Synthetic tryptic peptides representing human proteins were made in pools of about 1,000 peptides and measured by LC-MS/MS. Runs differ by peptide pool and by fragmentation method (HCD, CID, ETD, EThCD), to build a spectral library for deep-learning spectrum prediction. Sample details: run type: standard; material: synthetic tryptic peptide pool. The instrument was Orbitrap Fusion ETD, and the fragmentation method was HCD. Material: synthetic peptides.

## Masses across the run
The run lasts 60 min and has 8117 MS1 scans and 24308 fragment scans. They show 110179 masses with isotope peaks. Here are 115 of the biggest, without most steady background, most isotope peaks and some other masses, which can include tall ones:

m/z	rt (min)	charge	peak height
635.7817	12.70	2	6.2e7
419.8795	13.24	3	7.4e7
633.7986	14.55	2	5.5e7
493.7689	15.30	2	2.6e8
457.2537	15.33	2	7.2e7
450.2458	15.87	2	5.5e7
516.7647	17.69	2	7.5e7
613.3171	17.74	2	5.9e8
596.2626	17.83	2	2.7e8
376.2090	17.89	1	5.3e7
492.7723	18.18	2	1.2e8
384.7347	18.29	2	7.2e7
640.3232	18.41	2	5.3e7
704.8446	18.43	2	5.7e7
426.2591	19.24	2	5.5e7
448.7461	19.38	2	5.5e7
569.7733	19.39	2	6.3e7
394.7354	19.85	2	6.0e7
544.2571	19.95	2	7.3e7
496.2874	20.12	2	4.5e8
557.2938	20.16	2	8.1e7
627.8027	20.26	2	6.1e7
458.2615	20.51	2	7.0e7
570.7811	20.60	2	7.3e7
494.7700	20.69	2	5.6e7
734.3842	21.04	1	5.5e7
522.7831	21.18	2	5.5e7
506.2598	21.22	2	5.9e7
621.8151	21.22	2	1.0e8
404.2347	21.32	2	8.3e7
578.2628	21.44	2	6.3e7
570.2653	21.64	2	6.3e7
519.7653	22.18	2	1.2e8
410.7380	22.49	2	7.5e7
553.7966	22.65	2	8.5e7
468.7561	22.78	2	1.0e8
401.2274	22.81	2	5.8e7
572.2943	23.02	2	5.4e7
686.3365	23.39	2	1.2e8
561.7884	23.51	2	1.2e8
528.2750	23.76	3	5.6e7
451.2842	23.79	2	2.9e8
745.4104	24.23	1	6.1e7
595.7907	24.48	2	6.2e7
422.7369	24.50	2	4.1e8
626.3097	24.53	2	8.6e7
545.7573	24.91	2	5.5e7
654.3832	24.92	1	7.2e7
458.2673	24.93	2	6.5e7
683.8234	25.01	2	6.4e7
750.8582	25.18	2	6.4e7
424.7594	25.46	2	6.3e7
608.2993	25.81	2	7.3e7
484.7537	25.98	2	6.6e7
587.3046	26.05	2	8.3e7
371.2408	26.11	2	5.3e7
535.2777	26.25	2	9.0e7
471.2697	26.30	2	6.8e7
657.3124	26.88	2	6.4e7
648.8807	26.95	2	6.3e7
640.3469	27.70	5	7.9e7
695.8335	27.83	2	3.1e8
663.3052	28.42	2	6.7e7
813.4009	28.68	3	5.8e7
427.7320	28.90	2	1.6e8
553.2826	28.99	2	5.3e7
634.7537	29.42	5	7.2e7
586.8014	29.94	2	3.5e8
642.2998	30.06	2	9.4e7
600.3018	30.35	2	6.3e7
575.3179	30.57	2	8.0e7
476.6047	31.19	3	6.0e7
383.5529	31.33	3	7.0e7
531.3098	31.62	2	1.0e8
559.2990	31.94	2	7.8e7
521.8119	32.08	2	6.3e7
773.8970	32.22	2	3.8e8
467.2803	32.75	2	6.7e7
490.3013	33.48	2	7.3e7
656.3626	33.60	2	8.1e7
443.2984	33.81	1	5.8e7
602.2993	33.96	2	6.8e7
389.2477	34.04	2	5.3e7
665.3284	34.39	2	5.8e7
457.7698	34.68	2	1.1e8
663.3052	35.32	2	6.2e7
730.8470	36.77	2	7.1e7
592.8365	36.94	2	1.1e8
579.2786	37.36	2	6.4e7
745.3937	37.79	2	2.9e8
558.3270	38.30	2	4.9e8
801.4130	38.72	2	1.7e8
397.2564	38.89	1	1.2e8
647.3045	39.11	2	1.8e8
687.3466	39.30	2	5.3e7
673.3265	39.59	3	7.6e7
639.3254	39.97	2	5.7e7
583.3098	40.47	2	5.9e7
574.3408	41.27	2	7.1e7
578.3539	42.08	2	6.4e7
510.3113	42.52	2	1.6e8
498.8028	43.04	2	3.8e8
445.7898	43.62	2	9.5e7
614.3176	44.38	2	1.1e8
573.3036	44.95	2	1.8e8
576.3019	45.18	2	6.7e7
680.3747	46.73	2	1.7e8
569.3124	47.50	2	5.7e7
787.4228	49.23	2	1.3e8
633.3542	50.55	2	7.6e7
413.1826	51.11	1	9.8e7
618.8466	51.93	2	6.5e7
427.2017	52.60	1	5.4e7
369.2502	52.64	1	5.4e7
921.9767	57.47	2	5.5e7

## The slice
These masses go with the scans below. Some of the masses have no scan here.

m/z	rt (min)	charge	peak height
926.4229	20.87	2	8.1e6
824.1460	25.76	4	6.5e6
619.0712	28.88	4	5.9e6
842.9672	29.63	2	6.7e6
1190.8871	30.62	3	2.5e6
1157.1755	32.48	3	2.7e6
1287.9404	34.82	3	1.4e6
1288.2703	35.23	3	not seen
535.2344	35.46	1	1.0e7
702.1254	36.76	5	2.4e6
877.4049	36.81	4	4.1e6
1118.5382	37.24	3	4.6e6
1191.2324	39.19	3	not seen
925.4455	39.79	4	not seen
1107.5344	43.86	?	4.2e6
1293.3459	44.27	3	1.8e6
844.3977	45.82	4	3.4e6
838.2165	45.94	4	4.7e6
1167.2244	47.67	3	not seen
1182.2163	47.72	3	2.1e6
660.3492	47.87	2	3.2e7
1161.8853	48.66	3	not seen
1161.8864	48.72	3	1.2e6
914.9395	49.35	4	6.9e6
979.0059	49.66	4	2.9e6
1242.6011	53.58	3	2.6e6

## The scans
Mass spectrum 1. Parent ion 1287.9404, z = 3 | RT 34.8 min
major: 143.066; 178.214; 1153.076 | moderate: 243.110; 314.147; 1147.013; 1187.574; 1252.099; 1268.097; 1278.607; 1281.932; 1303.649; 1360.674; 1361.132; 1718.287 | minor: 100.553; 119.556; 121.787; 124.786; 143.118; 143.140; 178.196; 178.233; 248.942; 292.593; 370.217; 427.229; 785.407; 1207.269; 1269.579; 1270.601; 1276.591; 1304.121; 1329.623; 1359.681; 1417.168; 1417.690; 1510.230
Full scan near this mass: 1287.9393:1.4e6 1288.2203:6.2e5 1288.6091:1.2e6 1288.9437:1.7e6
Annotated peaks:
1187.57: y11
1359.68: y13 +TA
785.41: y15++ +PI
1153.08: y23++
1268.10: y25++ +DD
1303.65: y26++ +A
1360.67: y27++ +N
1417.17: y28++ +L
1510.23: y30++ +GE
1718.29: y34++
243.11: b2 +NQ
314.15: b3 +A
427.23: b4 +L
1147.01: b23++
1252.10: b25++ +PI
1329.62: b27-NH3++
1281.93: prec-H2O+++
1417.69: y28++ isotope
Sequence: NQALNSTNGELNADDPTAGHSNAPITAPAEVEVADETK (90%)

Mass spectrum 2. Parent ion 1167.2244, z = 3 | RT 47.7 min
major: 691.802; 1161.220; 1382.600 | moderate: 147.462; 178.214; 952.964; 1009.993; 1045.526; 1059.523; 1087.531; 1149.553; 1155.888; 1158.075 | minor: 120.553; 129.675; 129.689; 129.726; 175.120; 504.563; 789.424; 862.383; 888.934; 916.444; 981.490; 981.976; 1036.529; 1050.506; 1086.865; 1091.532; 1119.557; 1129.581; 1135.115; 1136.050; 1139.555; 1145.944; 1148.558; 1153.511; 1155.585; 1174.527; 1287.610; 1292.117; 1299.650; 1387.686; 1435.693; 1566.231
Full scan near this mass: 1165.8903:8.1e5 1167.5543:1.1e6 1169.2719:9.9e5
Annotated peaks:
1382.60: y14
691.80: y14++
862.38: y18++
1387.69: b12
888.93: b15++ +M[Oxidation]EL
952.96: b16++ +Q
981.49: b17++ +G
1009.99: b18++ +G
1059.52: b19++ +V
1050.51: b19-H2O++
1161.22: prec-H2O+++
981.98: b17++ isotope
Sequence: EQPLKGEIESYLM[Oxidation]ELQGGVPSSSQDSQASSSSK (60%) / none of these (40%)

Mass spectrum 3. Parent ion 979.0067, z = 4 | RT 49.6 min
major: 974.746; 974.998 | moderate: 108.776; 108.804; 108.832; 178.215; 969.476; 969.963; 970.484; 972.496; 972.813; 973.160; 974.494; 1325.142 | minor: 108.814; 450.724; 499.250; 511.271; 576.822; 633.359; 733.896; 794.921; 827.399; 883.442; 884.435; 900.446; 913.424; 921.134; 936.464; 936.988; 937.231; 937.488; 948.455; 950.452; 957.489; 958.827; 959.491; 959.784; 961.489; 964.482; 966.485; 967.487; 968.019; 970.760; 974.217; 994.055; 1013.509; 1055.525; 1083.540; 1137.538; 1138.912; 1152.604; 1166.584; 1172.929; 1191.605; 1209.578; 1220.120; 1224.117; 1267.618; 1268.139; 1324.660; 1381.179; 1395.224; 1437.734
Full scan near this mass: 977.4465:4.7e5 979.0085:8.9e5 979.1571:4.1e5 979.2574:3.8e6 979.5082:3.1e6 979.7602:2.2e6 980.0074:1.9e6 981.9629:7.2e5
Annotated peaks:
1166.58: y11
794.92: y15++
937.49: y18++ +ATL
994.06: y19++ +L
1224.12: y23++
1267.62: y24++ +S
1324.66: y25++ +N
883.44: y25+++
1381.18: y26++ +L
921.13: y26+++
1437.73: y27++ +I
958.83: y27+++
1138.91: y32+++
936.99: y35++++ +TQT
499.25: b5
1152.60: b11
511.27: y10-NH3++
974.49: prec-H2O++++
974.75: prec-NH3++++
937.23: y35++++ isotope
975.00: prec-NH3++++ isotope
1268.14: y24++ isotope
1325.14: y25++ isotope
Sequence: APTQTPTQTIILNSDDETLATLHTALQSSHGVLGPER (90%)

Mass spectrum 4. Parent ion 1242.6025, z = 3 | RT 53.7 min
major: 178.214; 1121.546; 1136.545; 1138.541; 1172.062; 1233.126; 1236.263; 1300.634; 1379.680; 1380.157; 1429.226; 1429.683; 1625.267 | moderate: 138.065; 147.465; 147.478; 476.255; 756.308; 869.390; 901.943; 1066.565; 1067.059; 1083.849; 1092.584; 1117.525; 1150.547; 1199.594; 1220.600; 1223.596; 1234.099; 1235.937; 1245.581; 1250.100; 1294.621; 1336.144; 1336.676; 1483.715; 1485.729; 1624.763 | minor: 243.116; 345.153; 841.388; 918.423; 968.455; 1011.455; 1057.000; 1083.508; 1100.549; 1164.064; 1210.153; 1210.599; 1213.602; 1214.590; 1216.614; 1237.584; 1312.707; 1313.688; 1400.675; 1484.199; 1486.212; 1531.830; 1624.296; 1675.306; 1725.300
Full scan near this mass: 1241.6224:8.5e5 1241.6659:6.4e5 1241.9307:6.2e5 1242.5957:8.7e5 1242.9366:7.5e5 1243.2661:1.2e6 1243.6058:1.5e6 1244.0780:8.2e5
Annotated peaks:
901.94: y17++
1121.55: y21++
1172.06: y22++ +T
1250.10: y24++ +GV
1300.63: y25++ +T
1336.14: y26++ +A
1379.68: y27++ +S
1429.23: y28++ +V
1485.73: y29++ +I
1725.30: y33++
1150.55: y33+++
756.31: b6
869.39: b7 +I
968.46: b8 +V
841.39: a7
1486.21: y29++ isotope
Sequence: IYGC[Carbamidomethyl]DFIVSATGVTPNVEPFLHGNSFDLGEDGGLK (90%)

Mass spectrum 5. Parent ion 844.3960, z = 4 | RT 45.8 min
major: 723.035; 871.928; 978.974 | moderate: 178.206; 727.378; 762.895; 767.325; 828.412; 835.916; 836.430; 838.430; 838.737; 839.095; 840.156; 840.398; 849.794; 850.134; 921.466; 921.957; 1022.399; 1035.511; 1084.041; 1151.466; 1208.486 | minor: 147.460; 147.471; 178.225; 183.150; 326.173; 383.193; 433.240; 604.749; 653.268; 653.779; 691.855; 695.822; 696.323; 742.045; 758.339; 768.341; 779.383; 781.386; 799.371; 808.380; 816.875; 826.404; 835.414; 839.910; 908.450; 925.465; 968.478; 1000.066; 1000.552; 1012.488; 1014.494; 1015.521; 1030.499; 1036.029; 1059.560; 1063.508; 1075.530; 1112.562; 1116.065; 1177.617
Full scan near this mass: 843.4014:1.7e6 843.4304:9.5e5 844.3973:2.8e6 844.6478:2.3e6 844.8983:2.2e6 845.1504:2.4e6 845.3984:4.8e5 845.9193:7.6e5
Annotated peaks:
433.24: y4
925.47: y8
691.86: y12++
727.38: y13++ +A
762.90: y14++ +A
828.41: y15++ +M
871.93: y16++ +S
921.47: y17++ +V
978.97: y18++ +D
1035.51: y19++ +L
1084.04: y20++ +P
723.04: y20+++
1112.56: y21++ +G
742.05: y21+++
1030.50: y28+++
1022.40: b9
1151.47: b10 +E
1208.49: b11 +G
604.75: b11++
653.27: b12++ +P
767.33: b14++ +LD
816.88: b15++ +V
908.45: y8-NH3
1075.53: y20-NH3++
758.34: b14-H2O++
839.91: prec-H2O++++
840.16: prec-NH3++++
326.17: internal PLD
383.19: internal GPLD
653.78: b12++ isotope
840.40: prec-NH3++++ isotope
921.96: y17++ isotope
1036.03: y19++ isotope
Sequence: TSPHFSSYDEGPLDVSMAATNLENQLHSAQK (90%)

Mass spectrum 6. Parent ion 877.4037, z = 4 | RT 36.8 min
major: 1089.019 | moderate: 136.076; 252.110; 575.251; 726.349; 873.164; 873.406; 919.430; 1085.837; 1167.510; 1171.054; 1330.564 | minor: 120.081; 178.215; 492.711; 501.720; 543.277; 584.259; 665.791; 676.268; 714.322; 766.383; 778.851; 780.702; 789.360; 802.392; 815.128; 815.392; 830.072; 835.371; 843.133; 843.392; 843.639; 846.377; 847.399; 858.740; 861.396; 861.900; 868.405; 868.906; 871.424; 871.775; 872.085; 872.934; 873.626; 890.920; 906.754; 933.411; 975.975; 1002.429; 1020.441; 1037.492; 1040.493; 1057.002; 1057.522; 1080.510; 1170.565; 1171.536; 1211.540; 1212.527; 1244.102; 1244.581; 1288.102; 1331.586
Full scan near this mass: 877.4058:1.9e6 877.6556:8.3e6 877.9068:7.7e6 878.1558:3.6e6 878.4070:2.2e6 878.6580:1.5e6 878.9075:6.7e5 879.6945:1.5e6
Annotated peaks:
802.39: y6
543.28: y9++ +PSV
847.40: y14++
890.92: y15++ +S
919.43: y16++ +G
975.98: y17++ +L
1040.49: y18++ +E
1089.02: y19++ +P
726.35: y19+++
1170.57: y20++ +Y
780.70: y20+++
1244.10: y21++ +F
858.74: y22+++ +S
906.75: y24+++ +GS
1085.84: y29+++
843.13: y30++++ +N
252.11: b2 +HN
676.27: b6
789.36: b7 +I
846.38: b8 +G
933.41: b9 +S
1020.44: b10 +S
1167.51: b11 +F
584.26: b11++
1330.56: b12 +Y
665.79: b12++
714.32: b13++ +P
835.37: b15++ +EL
1211.54: b22++
1080.51: y19-NH3++
1002.43: b10-H2O
501.72: b10-H2O++
575.25: b11-H2O++
861.40: prec-CH4SO++++
120.08: F immonium
136.08: Y immonium
843.39: y30++++ isotope
843.64: y30++++ 2nd isotope
1171.05: y20++ isotope
1171.54: y20++ 2nd isotope
1331.59: b12 isotope
Sequence: HNPPDDIGSSFYPELGSYSSRDPSVIETHM[Oxidation]R (98%)

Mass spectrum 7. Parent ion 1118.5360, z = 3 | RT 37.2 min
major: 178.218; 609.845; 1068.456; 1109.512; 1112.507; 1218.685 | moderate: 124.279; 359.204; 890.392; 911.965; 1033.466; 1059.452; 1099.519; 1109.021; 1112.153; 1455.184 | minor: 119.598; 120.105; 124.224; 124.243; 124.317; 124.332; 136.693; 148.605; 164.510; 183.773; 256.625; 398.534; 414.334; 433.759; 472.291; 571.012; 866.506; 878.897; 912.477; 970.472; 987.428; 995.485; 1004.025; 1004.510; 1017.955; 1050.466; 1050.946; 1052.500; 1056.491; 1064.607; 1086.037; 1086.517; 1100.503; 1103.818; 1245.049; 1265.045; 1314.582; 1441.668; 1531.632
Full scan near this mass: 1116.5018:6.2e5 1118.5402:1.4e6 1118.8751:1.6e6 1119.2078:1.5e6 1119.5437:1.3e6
Annotated peaks:
359.20: y3 +PSR
472.29: y4 +L
866.51: y8
433.76: y8++
1064.61: y10 +PT
1218.69: y12 +PG
609.85: y12++
911.97: y17++
1004.03: y19++ +PS
987.43: b10
1086.52: b11 +V
1531.63: b15
878.90: b17++ +PQ
1068.46: b20++ +DTY
1441.67: b28++
995.49: y19-NH3++
1052.50: y20-NH3++
1059.45: b20-H2O++
1112.51: prec-H2O+++
912.48: y17++ isotope
1004.51: y19++ isotope
Sequence: TSSDSALHTSVM[Oxidation]NPSPQDTYPGPTPPSILPSR (90%)

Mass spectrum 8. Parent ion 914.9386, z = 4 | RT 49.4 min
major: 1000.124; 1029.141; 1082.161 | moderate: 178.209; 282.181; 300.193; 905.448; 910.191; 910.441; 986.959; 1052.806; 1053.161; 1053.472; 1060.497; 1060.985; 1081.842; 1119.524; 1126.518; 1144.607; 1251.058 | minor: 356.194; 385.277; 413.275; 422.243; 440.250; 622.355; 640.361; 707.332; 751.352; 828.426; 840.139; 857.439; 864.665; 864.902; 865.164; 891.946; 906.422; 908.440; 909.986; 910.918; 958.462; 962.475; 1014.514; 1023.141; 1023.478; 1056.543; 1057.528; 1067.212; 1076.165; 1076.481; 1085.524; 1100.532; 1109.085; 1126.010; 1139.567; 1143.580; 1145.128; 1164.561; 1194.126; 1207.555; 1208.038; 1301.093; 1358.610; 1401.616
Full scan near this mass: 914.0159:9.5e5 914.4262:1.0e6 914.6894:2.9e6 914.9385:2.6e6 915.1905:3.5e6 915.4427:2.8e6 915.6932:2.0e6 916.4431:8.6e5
Annotated peaks:
1076.48: y10
707.33: y13++ +LHS
958.46: y18++
986.96: y19++ +G
1060.50: y20++ +F
1126.01: y21++ +M
1207.56: y22++ +Y
1251.06: y23++ +S
1401.62: y26++ +SDV
1000.12: y28+++ +PV
1029.14: y29+++ +S
1052.81: y30+++ +A
1081.84: y31+++ +S
1119.52: y32+++ +L
864.67: y33++++ +V
300.19: b3 +ISV
413.28: b4 +L
1056.54: b11
906.42: y17-NH3++
282.18: b3-H2O
640.36: b7-H2O
385.28: a4
910.19: prec-H2O++++
910.44: prec-NH3++++
864.90: y33++++ isotope
865.16: y33++++ 2nd isotope
1060.99: y20++ isotope
1082.16: y31+++ isotope
1126.52: y21++ isotope
1208.04: y22++ isotope
Sequence: ISVLSASPVSDVSYMFGSSQSLLHSSNSSHQSSSR via the M+1 peak (65%) / none of these (35%)

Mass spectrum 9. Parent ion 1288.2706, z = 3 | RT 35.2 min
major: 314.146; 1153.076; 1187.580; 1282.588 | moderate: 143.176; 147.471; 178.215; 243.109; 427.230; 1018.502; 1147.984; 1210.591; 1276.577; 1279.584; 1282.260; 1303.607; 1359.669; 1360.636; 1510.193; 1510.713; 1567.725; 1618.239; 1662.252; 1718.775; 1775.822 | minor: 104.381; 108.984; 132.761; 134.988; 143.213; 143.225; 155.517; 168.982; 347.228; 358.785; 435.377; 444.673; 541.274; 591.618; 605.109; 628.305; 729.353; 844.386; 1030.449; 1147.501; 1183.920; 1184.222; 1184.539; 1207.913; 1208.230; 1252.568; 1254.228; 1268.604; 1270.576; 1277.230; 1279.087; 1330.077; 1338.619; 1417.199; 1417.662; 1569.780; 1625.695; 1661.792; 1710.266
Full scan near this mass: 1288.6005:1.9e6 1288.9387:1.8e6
Relative to scan 1, the neutral mass is about 0.99 Da heavier. The peaks in common include that scan's b2, b3, b4, y11, y13, y23++ and y28++. Shifted by that mass, divided by the ion's charge: that scan's b23++ to 1147.50, b25++ to 1252.57, y34++ to 1718.78.
Annotated peaks:
1187.58: y11
1359.67: y13 +TA
1569.78: y15 +PI
1018.50: y20++
1153.08: y23++ +PTA
1210.59: y24++ +D
1303.61: y26++ +AD
1360.64: y27++ +N
1417.20: y28++ +L
1510.19: y30++ +GE
1567.73: y31++ +N[Deamidated]
1618.24: y32++ +T
1661.79: y33++ +S
1718.78: y34++ +N
243.11: b2 +NQ
314.15: b3 +A
427.23: b4 +L
541.27: b5 +N
628.31: b6 +S
729.35: b7 +T
844.39: b8 +N[Deamidated]
1030.45: b10 +GE
1147.50: b23++
1252.57: b25++ +PI
1338.62: b27++ +TA
1710.27: y34-NH3++
1330.08: b27-NH3++
1282.26: prec-H2O+++
1282.59: prec-NH3+++
1147.98: b23++ isotope
1510.71: y30++ isotope
Sequence: NQALNSTN[Deamidated]GELNADDPTAGHSNAPITAPAEVEVADETK (90%)

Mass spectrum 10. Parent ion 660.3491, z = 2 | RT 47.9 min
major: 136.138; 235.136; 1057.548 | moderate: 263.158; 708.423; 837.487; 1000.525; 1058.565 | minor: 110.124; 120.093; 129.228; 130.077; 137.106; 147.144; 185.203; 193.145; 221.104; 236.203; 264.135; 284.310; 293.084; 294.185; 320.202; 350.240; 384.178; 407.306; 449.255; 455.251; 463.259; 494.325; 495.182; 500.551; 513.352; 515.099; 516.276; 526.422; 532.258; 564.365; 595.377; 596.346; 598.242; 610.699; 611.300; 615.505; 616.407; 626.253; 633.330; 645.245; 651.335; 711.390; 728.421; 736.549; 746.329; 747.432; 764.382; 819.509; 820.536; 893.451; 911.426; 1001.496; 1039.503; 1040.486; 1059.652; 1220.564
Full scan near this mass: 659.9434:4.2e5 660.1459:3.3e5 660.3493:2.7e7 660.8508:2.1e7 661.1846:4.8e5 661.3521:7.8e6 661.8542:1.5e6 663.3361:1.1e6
Annotated peaks: -
Sequence: no peptide assigned

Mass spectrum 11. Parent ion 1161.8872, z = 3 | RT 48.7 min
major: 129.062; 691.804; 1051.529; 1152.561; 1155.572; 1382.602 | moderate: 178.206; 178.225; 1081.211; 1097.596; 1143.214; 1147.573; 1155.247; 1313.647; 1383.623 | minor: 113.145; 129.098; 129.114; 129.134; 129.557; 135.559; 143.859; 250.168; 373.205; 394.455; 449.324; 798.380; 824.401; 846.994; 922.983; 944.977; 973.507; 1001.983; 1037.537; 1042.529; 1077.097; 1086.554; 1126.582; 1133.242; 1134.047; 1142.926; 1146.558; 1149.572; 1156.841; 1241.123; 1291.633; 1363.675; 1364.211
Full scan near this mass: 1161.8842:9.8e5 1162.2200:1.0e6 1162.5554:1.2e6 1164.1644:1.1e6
Annotated peaks:
1382.60: y14
691.80: y14++
798.38: y17++ +GGV
824.40: b14++
944.98: b16++ +LQ
973.51: b17++ +G
1001.98: b18++ +G
1051.53: b19++ +V
1042.53: b19-H2O++
1383.62: y14 isotope
Sequence: EQPLKGEIESYLMELQGGVPSSSQDSQASSSSK (60%) / none of these (40%)

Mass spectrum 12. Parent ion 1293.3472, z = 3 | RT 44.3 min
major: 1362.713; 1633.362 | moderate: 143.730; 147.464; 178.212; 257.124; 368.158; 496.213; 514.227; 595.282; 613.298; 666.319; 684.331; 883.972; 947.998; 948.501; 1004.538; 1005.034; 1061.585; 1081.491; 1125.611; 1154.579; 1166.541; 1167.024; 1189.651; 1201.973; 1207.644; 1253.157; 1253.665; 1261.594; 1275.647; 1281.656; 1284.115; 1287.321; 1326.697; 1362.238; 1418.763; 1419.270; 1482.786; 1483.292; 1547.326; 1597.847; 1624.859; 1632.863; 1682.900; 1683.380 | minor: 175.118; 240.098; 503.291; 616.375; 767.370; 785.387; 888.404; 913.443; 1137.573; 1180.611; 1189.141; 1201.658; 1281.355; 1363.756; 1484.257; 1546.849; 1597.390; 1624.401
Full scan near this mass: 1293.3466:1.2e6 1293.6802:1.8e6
Annotated peaks:
175.12: y1 +R
503.29: y4 +SLQ
616.38: y5 +L
1363.76: y11
883.97: y14++ +M[Oxidation]QQ
948.50: y15++ +Q[Deamidated]
1005.03: y16++ +L
1061.59: y17++ +L
1125.61: y18++ +Q
1189.65: y19++ +Q
1253.67: y20++ +Q
1362.71: y22++ +AF
1419.27: y23++ +L
1483.29: y24++ +Q
1547.33: y25++ +Q
1597.85: y26++ +T
1633.36: y27++ +A
1682.90: y28++ +V
1207.64: y30+++ +QQ
514.23: b4
613.30: b5 +V
684.33: b6 +A
785.39: b7 +T
913.44: b8 +Q
1154.58: b10 +QL
1180.61: y19-H2O++
1624.86: y27-NH3++
240.10: b2-H2O
368.16: b3-H2O
496.21: b4-H2O
595.28: b5-H2O
666.32: b6-H2O
767.37: b7-H2O
1137.57: b10-NH3
1287.32: prec-H2O+++
257.12: internal QQ
1683.38: y28++ isotope
Sequence: EQQQVATQQLAFQQQLLQ[Deamidated]M[Oxidation]QQLQQQHLLSLQR (50%) / EQQQVATQQLAFQQQLLQM[Oxidation]QQ[Deamidated]LQQQHLLSLQR (10%) / EQQQVATQQLAFQQQ[Deamidated]LLQM[Oxidation]QQLQQQHLLSLQR (10%) / EQQQVATQQLAFQQQLLQM[Oxidation]Q[Deamidated]QLQQQHLLSLQR (5%) / none of these (25%)
Too few site-determining ions to place the modification firmly.

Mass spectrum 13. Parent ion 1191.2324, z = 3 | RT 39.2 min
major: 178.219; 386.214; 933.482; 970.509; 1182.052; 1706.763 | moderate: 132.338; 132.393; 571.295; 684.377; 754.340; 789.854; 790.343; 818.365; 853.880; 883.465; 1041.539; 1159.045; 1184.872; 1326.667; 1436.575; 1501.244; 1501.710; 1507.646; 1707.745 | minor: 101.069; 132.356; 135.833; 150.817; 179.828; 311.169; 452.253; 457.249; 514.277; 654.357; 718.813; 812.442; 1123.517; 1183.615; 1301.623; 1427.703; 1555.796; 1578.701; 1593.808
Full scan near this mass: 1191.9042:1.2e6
Annotated peaks:
386.21: y3 +PNR
457.25: y4 +A
514.28: y5 +G
571.30: y6 +G
684.38: y7 +L
812.44: y8 +Q
883.47: y9 +A
970.51: y10 +S
1041.54: y11 +A
1326.67: y14 +GDL
1427.70: y15 +T
1555.80: y17 +GA
933.48: y21++
452.25: b5
1436.58: b15
1507.65: b16 +A
1578.70: b17 +A
1706.76: b19 +GA
818.37: b9-H2O
311.17: internal APAA
101.07: Q immonium
1707.75: b19 isotope
Sequence: IGPPSPGDDEEEAAAAAGAPAAAGATGDLASAQLGGAPNR (90%)

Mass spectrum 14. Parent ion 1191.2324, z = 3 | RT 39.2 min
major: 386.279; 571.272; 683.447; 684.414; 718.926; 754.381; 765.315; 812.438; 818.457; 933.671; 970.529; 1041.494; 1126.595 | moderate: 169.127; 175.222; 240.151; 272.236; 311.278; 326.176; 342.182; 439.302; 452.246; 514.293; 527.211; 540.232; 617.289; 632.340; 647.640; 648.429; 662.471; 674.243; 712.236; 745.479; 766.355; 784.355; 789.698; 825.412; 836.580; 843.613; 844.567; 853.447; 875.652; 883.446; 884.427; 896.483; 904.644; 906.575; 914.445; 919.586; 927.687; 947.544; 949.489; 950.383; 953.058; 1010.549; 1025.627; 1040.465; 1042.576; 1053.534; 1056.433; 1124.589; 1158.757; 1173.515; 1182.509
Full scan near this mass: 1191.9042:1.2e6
The same precursor as scan 13 and at about the same time. The peaks in common include scan 13's b5, y8, y9 and y10.
Annotated peaks:
514.29: y5
571.27: y6 +G
812.44: y8 +QL
883.45: y9 +A
970.53: y10 +S
452.25: b5
Sequence: IGPPSPGDDEEEAAAAAGAPAAAGATGDLASAQLGGAPNR (60%) / none of these (40%)

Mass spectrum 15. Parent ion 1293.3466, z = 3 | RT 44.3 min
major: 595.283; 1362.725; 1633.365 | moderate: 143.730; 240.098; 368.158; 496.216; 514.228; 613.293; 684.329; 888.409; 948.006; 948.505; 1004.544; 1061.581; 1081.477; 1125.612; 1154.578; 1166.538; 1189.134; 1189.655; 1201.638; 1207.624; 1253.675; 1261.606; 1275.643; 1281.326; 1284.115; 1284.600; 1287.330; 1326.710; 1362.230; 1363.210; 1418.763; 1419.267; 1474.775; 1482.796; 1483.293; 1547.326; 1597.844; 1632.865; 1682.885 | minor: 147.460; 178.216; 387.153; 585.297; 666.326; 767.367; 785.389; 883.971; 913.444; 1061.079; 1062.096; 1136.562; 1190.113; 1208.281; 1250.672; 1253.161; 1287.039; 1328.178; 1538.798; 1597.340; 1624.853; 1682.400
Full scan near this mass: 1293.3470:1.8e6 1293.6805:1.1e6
Annotated peaks:
1250.67: y10
883.97: y14++
948.01: y15++ +Q
1004.54: y16++ +L
1061.08: y17++ +L
1189.13: y19++ +QQ
1253.16: y20++ +Q
1326.71: y21++ +F
1362.23: y22++ +A
1418.76: y23++ +L
1482.80: y24++ +Q
1597.34: y26++ +TQ
1632.87: y27++ +A
1682.40: y28++ +V
514.23: b4
613.29: b5 +V
684.33: b6 +A
785.39: b7 +T
913.44: b8 +Q
1154.58: b10 +QL
1474.78: y12-NH3
240.10: b2-H2O
368.16: b3-H2O
496.22: b4-H2O
595.28: b5-H2O
666.33: b6-H2O
767.37: b7-H2O
1136.56: b10-H2O
1207.62: b11-H2O
585.30: a5
1287.33: prec-NH3+++
948.51: y15++ isotope
1061.58: y17++ isotope
1062.10: y17++ 2nd isotope
1189.66: y19++ isotope
1253.68: y20++ isotope
1362.73: y22++ isotope
1363.21: y22++ 2nd isotope
1419.27: y23++ isotope
1483.29: y24++ isotope
1597.84: y26++ isotope
1633.37: y27++ isotope
1682.89: y28++ isotope
Sequence: EQQQVATQQLAFQQQLLQM[Oxidation]QQLQQQHLLSLQR via the M+1 peak (40%) / EQQQVATQQLAFQQQ[Deamidated]LLQM[Oxidation]QQLQQQHLLSLQR (30%) / EQQQVATQQLAFQ[Deamidated]QQLLQM[Oxidation]QQLQQQHLLSLQR (10%) / EQQQVATQQLAFQQ[Deamidated]QLLQM[Oxidation]QQLQQQHLLSLQR (5%) / none of these (15%)

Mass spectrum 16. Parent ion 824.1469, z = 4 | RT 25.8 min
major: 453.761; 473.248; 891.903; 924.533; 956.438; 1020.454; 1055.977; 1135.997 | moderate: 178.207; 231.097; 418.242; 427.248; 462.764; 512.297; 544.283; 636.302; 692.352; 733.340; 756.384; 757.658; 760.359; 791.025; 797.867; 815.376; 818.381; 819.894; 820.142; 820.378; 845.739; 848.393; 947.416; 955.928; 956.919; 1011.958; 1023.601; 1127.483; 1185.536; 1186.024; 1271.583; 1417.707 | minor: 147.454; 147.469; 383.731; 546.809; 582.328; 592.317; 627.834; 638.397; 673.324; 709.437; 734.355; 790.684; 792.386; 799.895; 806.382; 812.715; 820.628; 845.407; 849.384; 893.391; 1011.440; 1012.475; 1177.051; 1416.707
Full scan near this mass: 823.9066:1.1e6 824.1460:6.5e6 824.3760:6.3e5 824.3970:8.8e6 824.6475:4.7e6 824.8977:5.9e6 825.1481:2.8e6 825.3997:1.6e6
Annotated peaks:
473.25: y5
544.28: y6 +A
673.32: y7 +E
760.36: y8 +S
1271.58: y14
636.30: y14++
733.34: y16++ +GH
797.87: y17++ +E
848.39: y18++ +T
891.90: y19++ +S
955.93: y20++ +Q
1020.45: y21++ +E
1055.98: y22++ +A
1136.00: y23++ +C[Carbamidomethyl]
757.66: y23+++
1185.54: y24++ +V
790.68: y24+++
638.40: b6
709.44: b7 +A
383.73: b8++ +G
427.25: b9++ +S
924.53: b10 +A
462.76: b10++
1023.60: b11 +V
512.30: b11++
592.32: b12++ +C[Carbamidomethyl]
627.83: b13++ +A
692.35: b14++ +E
756.38: b15++ +Q
799.90: b16++ +S
845.41: b26+++
956.44: y10-NH3
1012.48: y11-H2O
947.42: y20-NH3++
1011.44: y21-H2O++
1127.48: y23-NH3++
418.24: b9-H2O++
453.76: b10-H2O++
819.89: prec-NH3++++
231.10: internal TE
791.03: y24+++ isotope
820.14: prec-NH3++++ isotope
845.74: b26+++ isotope
1011.96: y21-H2O++ isotope
1186.02: y24++ isotope
Sequence: LRPTAVAGSAVC[Carbamidomethyl]AEQSTEGHPGSGNVSEAPGSGR (99%)

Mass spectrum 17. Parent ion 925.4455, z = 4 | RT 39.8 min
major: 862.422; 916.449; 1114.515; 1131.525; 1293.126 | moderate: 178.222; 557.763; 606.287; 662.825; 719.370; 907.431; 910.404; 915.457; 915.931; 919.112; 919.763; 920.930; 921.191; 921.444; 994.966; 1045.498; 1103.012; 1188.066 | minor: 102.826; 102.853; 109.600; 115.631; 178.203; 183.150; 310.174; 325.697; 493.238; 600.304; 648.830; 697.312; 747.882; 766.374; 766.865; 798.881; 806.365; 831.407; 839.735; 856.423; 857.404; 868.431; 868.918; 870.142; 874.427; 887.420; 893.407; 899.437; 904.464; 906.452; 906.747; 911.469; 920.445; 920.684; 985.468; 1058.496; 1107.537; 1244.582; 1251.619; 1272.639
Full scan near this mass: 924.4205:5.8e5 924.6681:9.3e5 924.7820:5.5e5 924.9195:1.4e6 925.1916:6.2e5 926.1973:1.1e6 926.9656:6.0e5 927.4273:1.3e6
Annotated peaks:
310.17: y2 +YK
806.37: y6
874.43: y13++
994.97: y16++ +PGS
1045.50: y17++ +T
1103.01: y18++ +D
1131.53: y19++ +G
1188.07: y20++ +L
1244.58: y21++ +L
1293.13: y22++ +P
862.42: y22+++
857.40: b8
985.47: b9 +Q
493.24: b9++
1114.52: b10 +E
557.76: b10++
606.29: b11++ +P
662.83: b12++ +L
719.37: b13++ +L
747.88: b14++ +G
904.46: b17++ +DTP
920.93: prec-H2O++++
921.19: prec-NH3++++
921.44: prec-NH3++++ isotope
Sequence: AGLRNESEQEPLLGDTPGSREWDILETEEHYK (90%)

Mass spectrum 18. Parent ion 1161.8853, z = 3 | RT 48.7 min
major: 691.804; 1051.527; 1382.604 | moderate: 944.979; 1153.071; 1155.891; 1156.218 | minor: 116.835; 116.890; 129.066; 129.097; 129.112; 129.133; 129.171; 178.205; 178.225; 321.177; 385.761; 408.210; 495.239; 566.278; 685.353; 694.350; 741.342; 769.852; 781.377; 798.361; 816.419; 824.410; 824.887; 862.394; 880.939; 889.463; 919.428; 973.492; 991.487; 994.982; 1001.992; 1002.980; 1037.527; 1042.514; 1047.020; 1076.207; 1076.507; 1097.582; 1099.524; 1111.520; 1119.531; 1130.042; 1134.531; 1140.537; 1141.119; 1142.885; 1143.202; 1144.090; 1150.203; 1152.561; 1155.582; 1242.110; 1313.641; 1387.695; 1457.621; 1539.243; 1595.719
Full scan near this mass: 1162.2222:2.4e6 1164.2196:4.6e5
Annotated peaks:
321.18: y3 +SSK
408.21: y4 +S
495.24: y5 +S
566.28: y6 +A
694.35: y7 +Q
781.38: y8 +S
1382.60: y14
691.80: y14++
741.34: y15++ +V
769.85: y16++ +G
1595.72: y17 +G
798.36: y17++
862.39: y18++ +Q
1387.70: b12
824.41: b14++ +ME
880.94: b15++ +L
944.98: b16++ +Q
973.49: b17++ +G
1001.99: b18++ +G
1051.53: b19++ +V
685.35: b12-H2O++
1042.51: b19-H2O++
1155.89: prec-H2O+++
1156.22: prec-NH3+++
Sequence: EQPLKGEIESYLMELQGGVPSSSQDSQASSSSK (90%)

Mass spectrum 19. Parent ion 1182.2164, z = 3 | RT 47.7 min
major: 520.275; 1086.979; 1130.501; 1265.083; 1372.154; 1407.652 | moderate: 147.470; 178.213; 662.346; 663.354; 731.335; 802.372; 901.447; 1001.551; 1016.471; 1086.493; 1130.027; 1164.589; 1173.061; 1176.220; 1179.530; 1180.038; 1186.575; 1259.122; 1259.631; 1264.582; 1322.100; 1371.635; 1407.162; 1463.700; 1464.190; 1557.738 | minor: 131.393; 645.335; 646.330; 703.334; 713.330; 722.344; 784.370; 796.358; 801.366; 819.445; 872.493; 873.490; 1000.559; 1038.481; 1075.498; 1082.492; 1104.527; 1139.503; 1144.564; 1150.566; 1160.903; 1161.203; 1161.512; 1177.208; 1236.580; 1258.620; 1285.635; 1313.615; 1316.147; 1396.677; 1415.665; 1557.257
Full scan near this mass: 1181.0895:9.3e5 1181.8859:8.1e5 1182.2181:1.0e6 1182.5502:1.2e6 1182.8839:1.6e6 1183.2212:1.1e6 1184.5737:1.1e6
Annotated peaks:
722.34: y5
1082.49: y9
1086.49: y19++
1179.53: y21++ +VS
1264.58: y23++ +GL
1322.10: y24++ +D
1371.64: y25++ +V
1407.16: y26++ +A
1463.70: y27++ +L
731.34: b7
802.37: b8 +A
901.45: b9 +V
1016.47: b10 +D
1186.58: b12 +GL
1285.64: b13 +V
1236.58: y11-CH4SO
1313.62: y24-NH3++
713.33: b7-H2O
784.37: b8-H2O
703.33: a7
1176.22: prec-NH3+++
1086.98: y19++ isotope
1180.04: y21++ isotope
1265.08: y23++ isotope
1372.15: y25++ isotope
1407.65: y26++ isotope
1464.19: y27++ isotope
Sequence: AGSSEWLAVDGLVSPSNNSKEDAFSGTDWM[Oxidation]LEK via the M+1 peak (90%)

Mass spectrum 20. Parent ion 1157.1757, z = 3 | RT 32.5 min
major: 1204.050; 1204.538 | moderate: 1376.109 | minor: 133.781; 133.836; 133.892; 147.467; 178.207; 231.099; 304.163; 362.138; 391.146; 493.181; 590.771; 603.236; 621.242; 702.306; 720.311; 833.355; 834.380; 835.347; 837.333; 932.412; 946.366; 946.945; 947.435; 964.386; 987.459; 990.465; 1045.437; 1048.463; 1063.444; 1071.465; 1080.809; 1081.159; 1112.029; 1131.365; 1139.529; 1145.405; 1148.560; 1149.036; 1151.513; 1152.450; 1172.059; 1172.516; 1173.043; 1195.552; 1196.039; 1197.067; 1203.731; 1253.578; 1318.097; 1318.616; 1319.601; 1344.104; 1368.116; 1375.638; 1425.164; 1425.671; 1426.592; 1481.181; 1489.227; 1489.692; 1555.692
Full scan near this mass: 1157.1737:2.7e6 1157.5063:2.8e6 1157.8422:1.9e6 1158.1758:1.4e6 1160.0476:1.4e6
Annotated peaks:
304.16: y2 +ER
590.77: y11++
834.38: y16++
946.95: y19++ +PGA
990.47: y20++ +S
1112.03: y22++ +QD
1204.05: y24++ +PS
1253.58: y25++ +V
1318.10: y26++ +E
1425.16: y28++ +VD
231.10: b2 +TE
362.14: b3 +M
493.18: b4 +M
621.24: b5 +Q
720.31: b6 +V
835.35: b7 +D
964.39: b8 +E
1063.44: b9 +V
1172.06: y24-CH4SO++
1195.55: y24-NH3++
603.24: b5-H2O
702.31: b6-H2O
946.37: b8-H2O
1045.44: b9-H2O
1151.51: prec-NH3+++
391.15: internal MMQ
947.44: y19++ isotope
1204.54: y24++ isotope
1318.62: y26++ isotope
Sequence: TEMMQVDEVPSQDSPGAAESSISGGM[Oxidation]GDKVEER (90%)

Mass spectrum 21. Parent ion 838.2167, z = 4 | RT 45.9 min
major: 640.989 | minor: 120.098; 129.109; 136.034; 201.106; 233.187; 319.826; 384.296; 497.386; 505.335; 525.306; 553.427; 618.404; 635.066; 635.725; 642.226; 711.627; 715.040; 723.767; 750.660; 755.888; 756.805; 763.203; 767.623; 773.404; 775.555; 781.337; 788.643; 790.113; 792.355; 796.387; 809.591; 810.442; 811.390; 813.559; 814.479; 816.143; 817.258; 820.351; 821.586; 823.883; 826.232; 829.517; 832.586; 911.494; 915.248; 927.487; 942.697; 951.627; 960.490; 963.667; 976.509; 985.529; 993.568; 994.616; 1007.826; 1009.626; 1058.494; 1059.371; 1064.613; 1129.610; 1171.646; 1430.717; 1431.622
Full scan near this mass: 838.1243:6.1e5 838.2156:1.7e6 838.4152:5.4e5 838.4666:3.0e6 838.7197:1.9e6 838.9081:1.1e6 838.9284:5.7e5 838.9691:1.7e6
Annotated peaks:
525.31: y4
993.57: y8
1171.65: y21++
911.49: b9
1430.72: b14
976.51: y8-NH3
781.34: b8-NH3
755.89: b15-NH3++
960.49: b19-NH3++
129.11: R immonium
Sequence: DADSGVRPLPPLPDPGVRPLPPLPEELPRPR (60%) / none of these (40%)

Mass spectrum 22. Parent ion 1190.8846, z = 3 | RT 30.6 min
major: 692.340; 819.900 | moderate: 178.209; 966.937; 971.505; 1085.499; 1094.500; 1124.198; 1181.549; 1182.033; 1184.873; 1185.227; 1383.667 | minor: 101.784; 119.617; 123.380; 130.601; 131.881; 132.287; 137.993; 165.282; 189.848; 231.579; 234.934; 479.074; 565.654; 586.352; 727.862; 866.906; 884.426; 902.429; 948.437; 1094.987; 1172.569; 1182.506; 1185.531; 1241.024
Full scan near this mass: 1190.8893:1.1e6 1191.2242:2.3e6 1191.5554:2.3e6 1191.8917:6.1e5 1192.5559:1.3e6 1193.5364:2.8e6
Annotated peaks:
586.35: y6
971.51: y10
1172.57: y13 +GGS
1383.67: y16 +PGG
692.34: y16++
727.86: y17++ +A
819.90: y19++ +PS
884.43: y20++ +E
948.44: y22++ +GA
1124.20: y37+++
866.91: b18++
902.43: b19++ +A
966.94: b20++ +E
1094.50: b23++ +PSA
1085.50: b23-H2O++
1184.87: prec-H2O+++
1185.23: prec-NH3+++
1094.99: b23++ isotope
Sequence: AEPSAATQSHSISSSSFGAEPSAPGGGGSPGAC[Carbamidomethyl]PALGTK (60%) / none of these (40%)

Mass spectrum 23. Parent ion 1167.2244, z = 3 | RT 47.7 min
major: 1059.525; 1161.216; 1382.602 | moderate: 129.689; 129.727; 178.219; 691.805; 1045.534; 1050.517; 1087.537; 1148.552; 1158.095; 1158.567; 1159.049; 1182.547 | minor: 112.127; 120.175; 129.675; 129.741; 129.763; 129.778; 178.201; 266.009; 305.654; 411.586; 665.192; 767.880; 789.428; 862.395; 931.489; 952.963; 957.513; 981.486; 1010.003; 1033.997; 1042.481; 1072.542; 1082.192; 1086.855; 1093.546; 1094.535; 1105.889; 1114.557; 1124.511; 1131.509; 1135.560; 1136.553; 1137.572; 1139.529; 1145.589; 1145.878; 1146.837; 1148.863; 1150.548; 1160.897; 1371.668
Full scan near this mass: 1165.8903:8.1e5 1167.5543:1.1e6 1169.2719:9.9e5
Relative to scan 18, this peptide measures about 16.02 Da heavier. The peaks in common include scan 18's y14, y14++ and y18++. Shifted by that mass, divided by the ion's charge: scan 18's b17++ to 981.49, b18++ to 1010.00, b19++ to 1059.53.
Annotated peaks:
1382.60: y14
691.81: y14++
862.40: y18++
767.88: b13++
952.96: b16++ +ELQ
981.49: b17++ +G
1010.00: b18++ +G
1059.53: b19++ +V
1093.55: b10-H2O
1094.54: b10-NH3
1050.52: b19-H2O++
1145.88: prec-CH4SO+++
1161.22: prec-H2O+++
Sequence: EQPLKGEIESYLM[Oxidation]ELQGGVPSSSQDSQASSSSK (60%) / none of these (40%)

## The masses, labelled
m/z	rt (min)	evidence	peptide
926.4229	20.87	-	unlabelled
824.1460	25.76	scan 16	LRPTAVAGSAVC[Carbamidomethyl]AEQSTEGHPGSGNVSEAPGSGR
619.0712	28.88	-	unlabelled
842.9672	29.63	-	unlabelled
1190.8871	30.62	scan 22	AEPSAATQSHSISSSSFGAEPSAPGGGGSPGAC[Carbamidomethyl]PALGTK (uncertain)
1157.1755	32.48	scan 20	TEMMQVDEVPSQDSPGAAESSISGGM[Oxidation]GDKVEER
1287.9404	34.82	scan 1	NQALNSTNGELNADDPTAGHSNAPITAPAEVEVADETK
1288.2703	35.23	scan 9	NQALNSTN[Deamidated]GELNADDPTAGHSNAPITAPAEVEVADETK
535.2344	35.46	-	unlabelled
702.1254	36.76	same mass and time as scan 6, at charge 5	HNPPDDIGSSFYPELGSYSSRDPSVIETHM[Oxidation]R
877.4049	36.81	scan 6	HNPPDDIGSSFYPELGSYSSRDPSVIETHM[Oxidation]R
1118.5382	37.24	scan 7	TSSDSALHTSVM[Oxidation]NPSPQDTYPGPTPPSILPSR
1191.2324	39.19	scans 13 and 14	IGPPSPGDDEEEAAAAAGAPAAAGATGDLASAQLGGAPNR
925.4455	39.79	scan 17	AGLRNESEQEPLLGDTPGSREWDILETEEHYK
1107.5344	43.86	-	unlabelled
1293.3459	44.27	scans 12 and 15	EQQQVATQQLAFQQQLLQ[Deamidated]M[Oxidation]QQLQQQHLLSLQR (uncertain)
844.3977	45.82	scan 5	TSPHFSSYDEGPLDVSMAATNLENQLHSAQK
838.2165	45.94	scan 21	DADSGVRPLPPLPDPGVRPLPPLPEELPRPR (uncertain)
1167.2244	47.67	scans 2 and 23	EQPLKGEIESYLM[Oxidation]ELQGGVPSSSQDSQASSSSK (uncertain)
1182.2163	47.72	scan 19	AGSSEWLAVDGLVSPSNNSKEDAFSGTDWM[Oxidation]LEK via the M+1 peak
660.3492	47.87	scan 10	unlabelled
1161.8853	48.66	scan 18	EQPLKGEIESYLMELQGGVPSSSQDSQASSSSK
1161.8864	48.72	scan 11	EQPLKGEIESYLMELQGGVPSSSQDSQASSSSK (uncertain)
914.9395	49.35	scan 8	ISVLSASPVSDVSYMFGSSQSLLHSSNSSHQSSSR via the M+1 peak (uncertain)
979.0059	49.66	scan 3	APTQTPTQTIILNSDDETLATLHTALQSSHGVLGPER
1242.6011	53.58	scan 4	IYGC[Carbamidomethyl]DFIVSATGVTPNVEPFLHGNSFDLGEDGGLK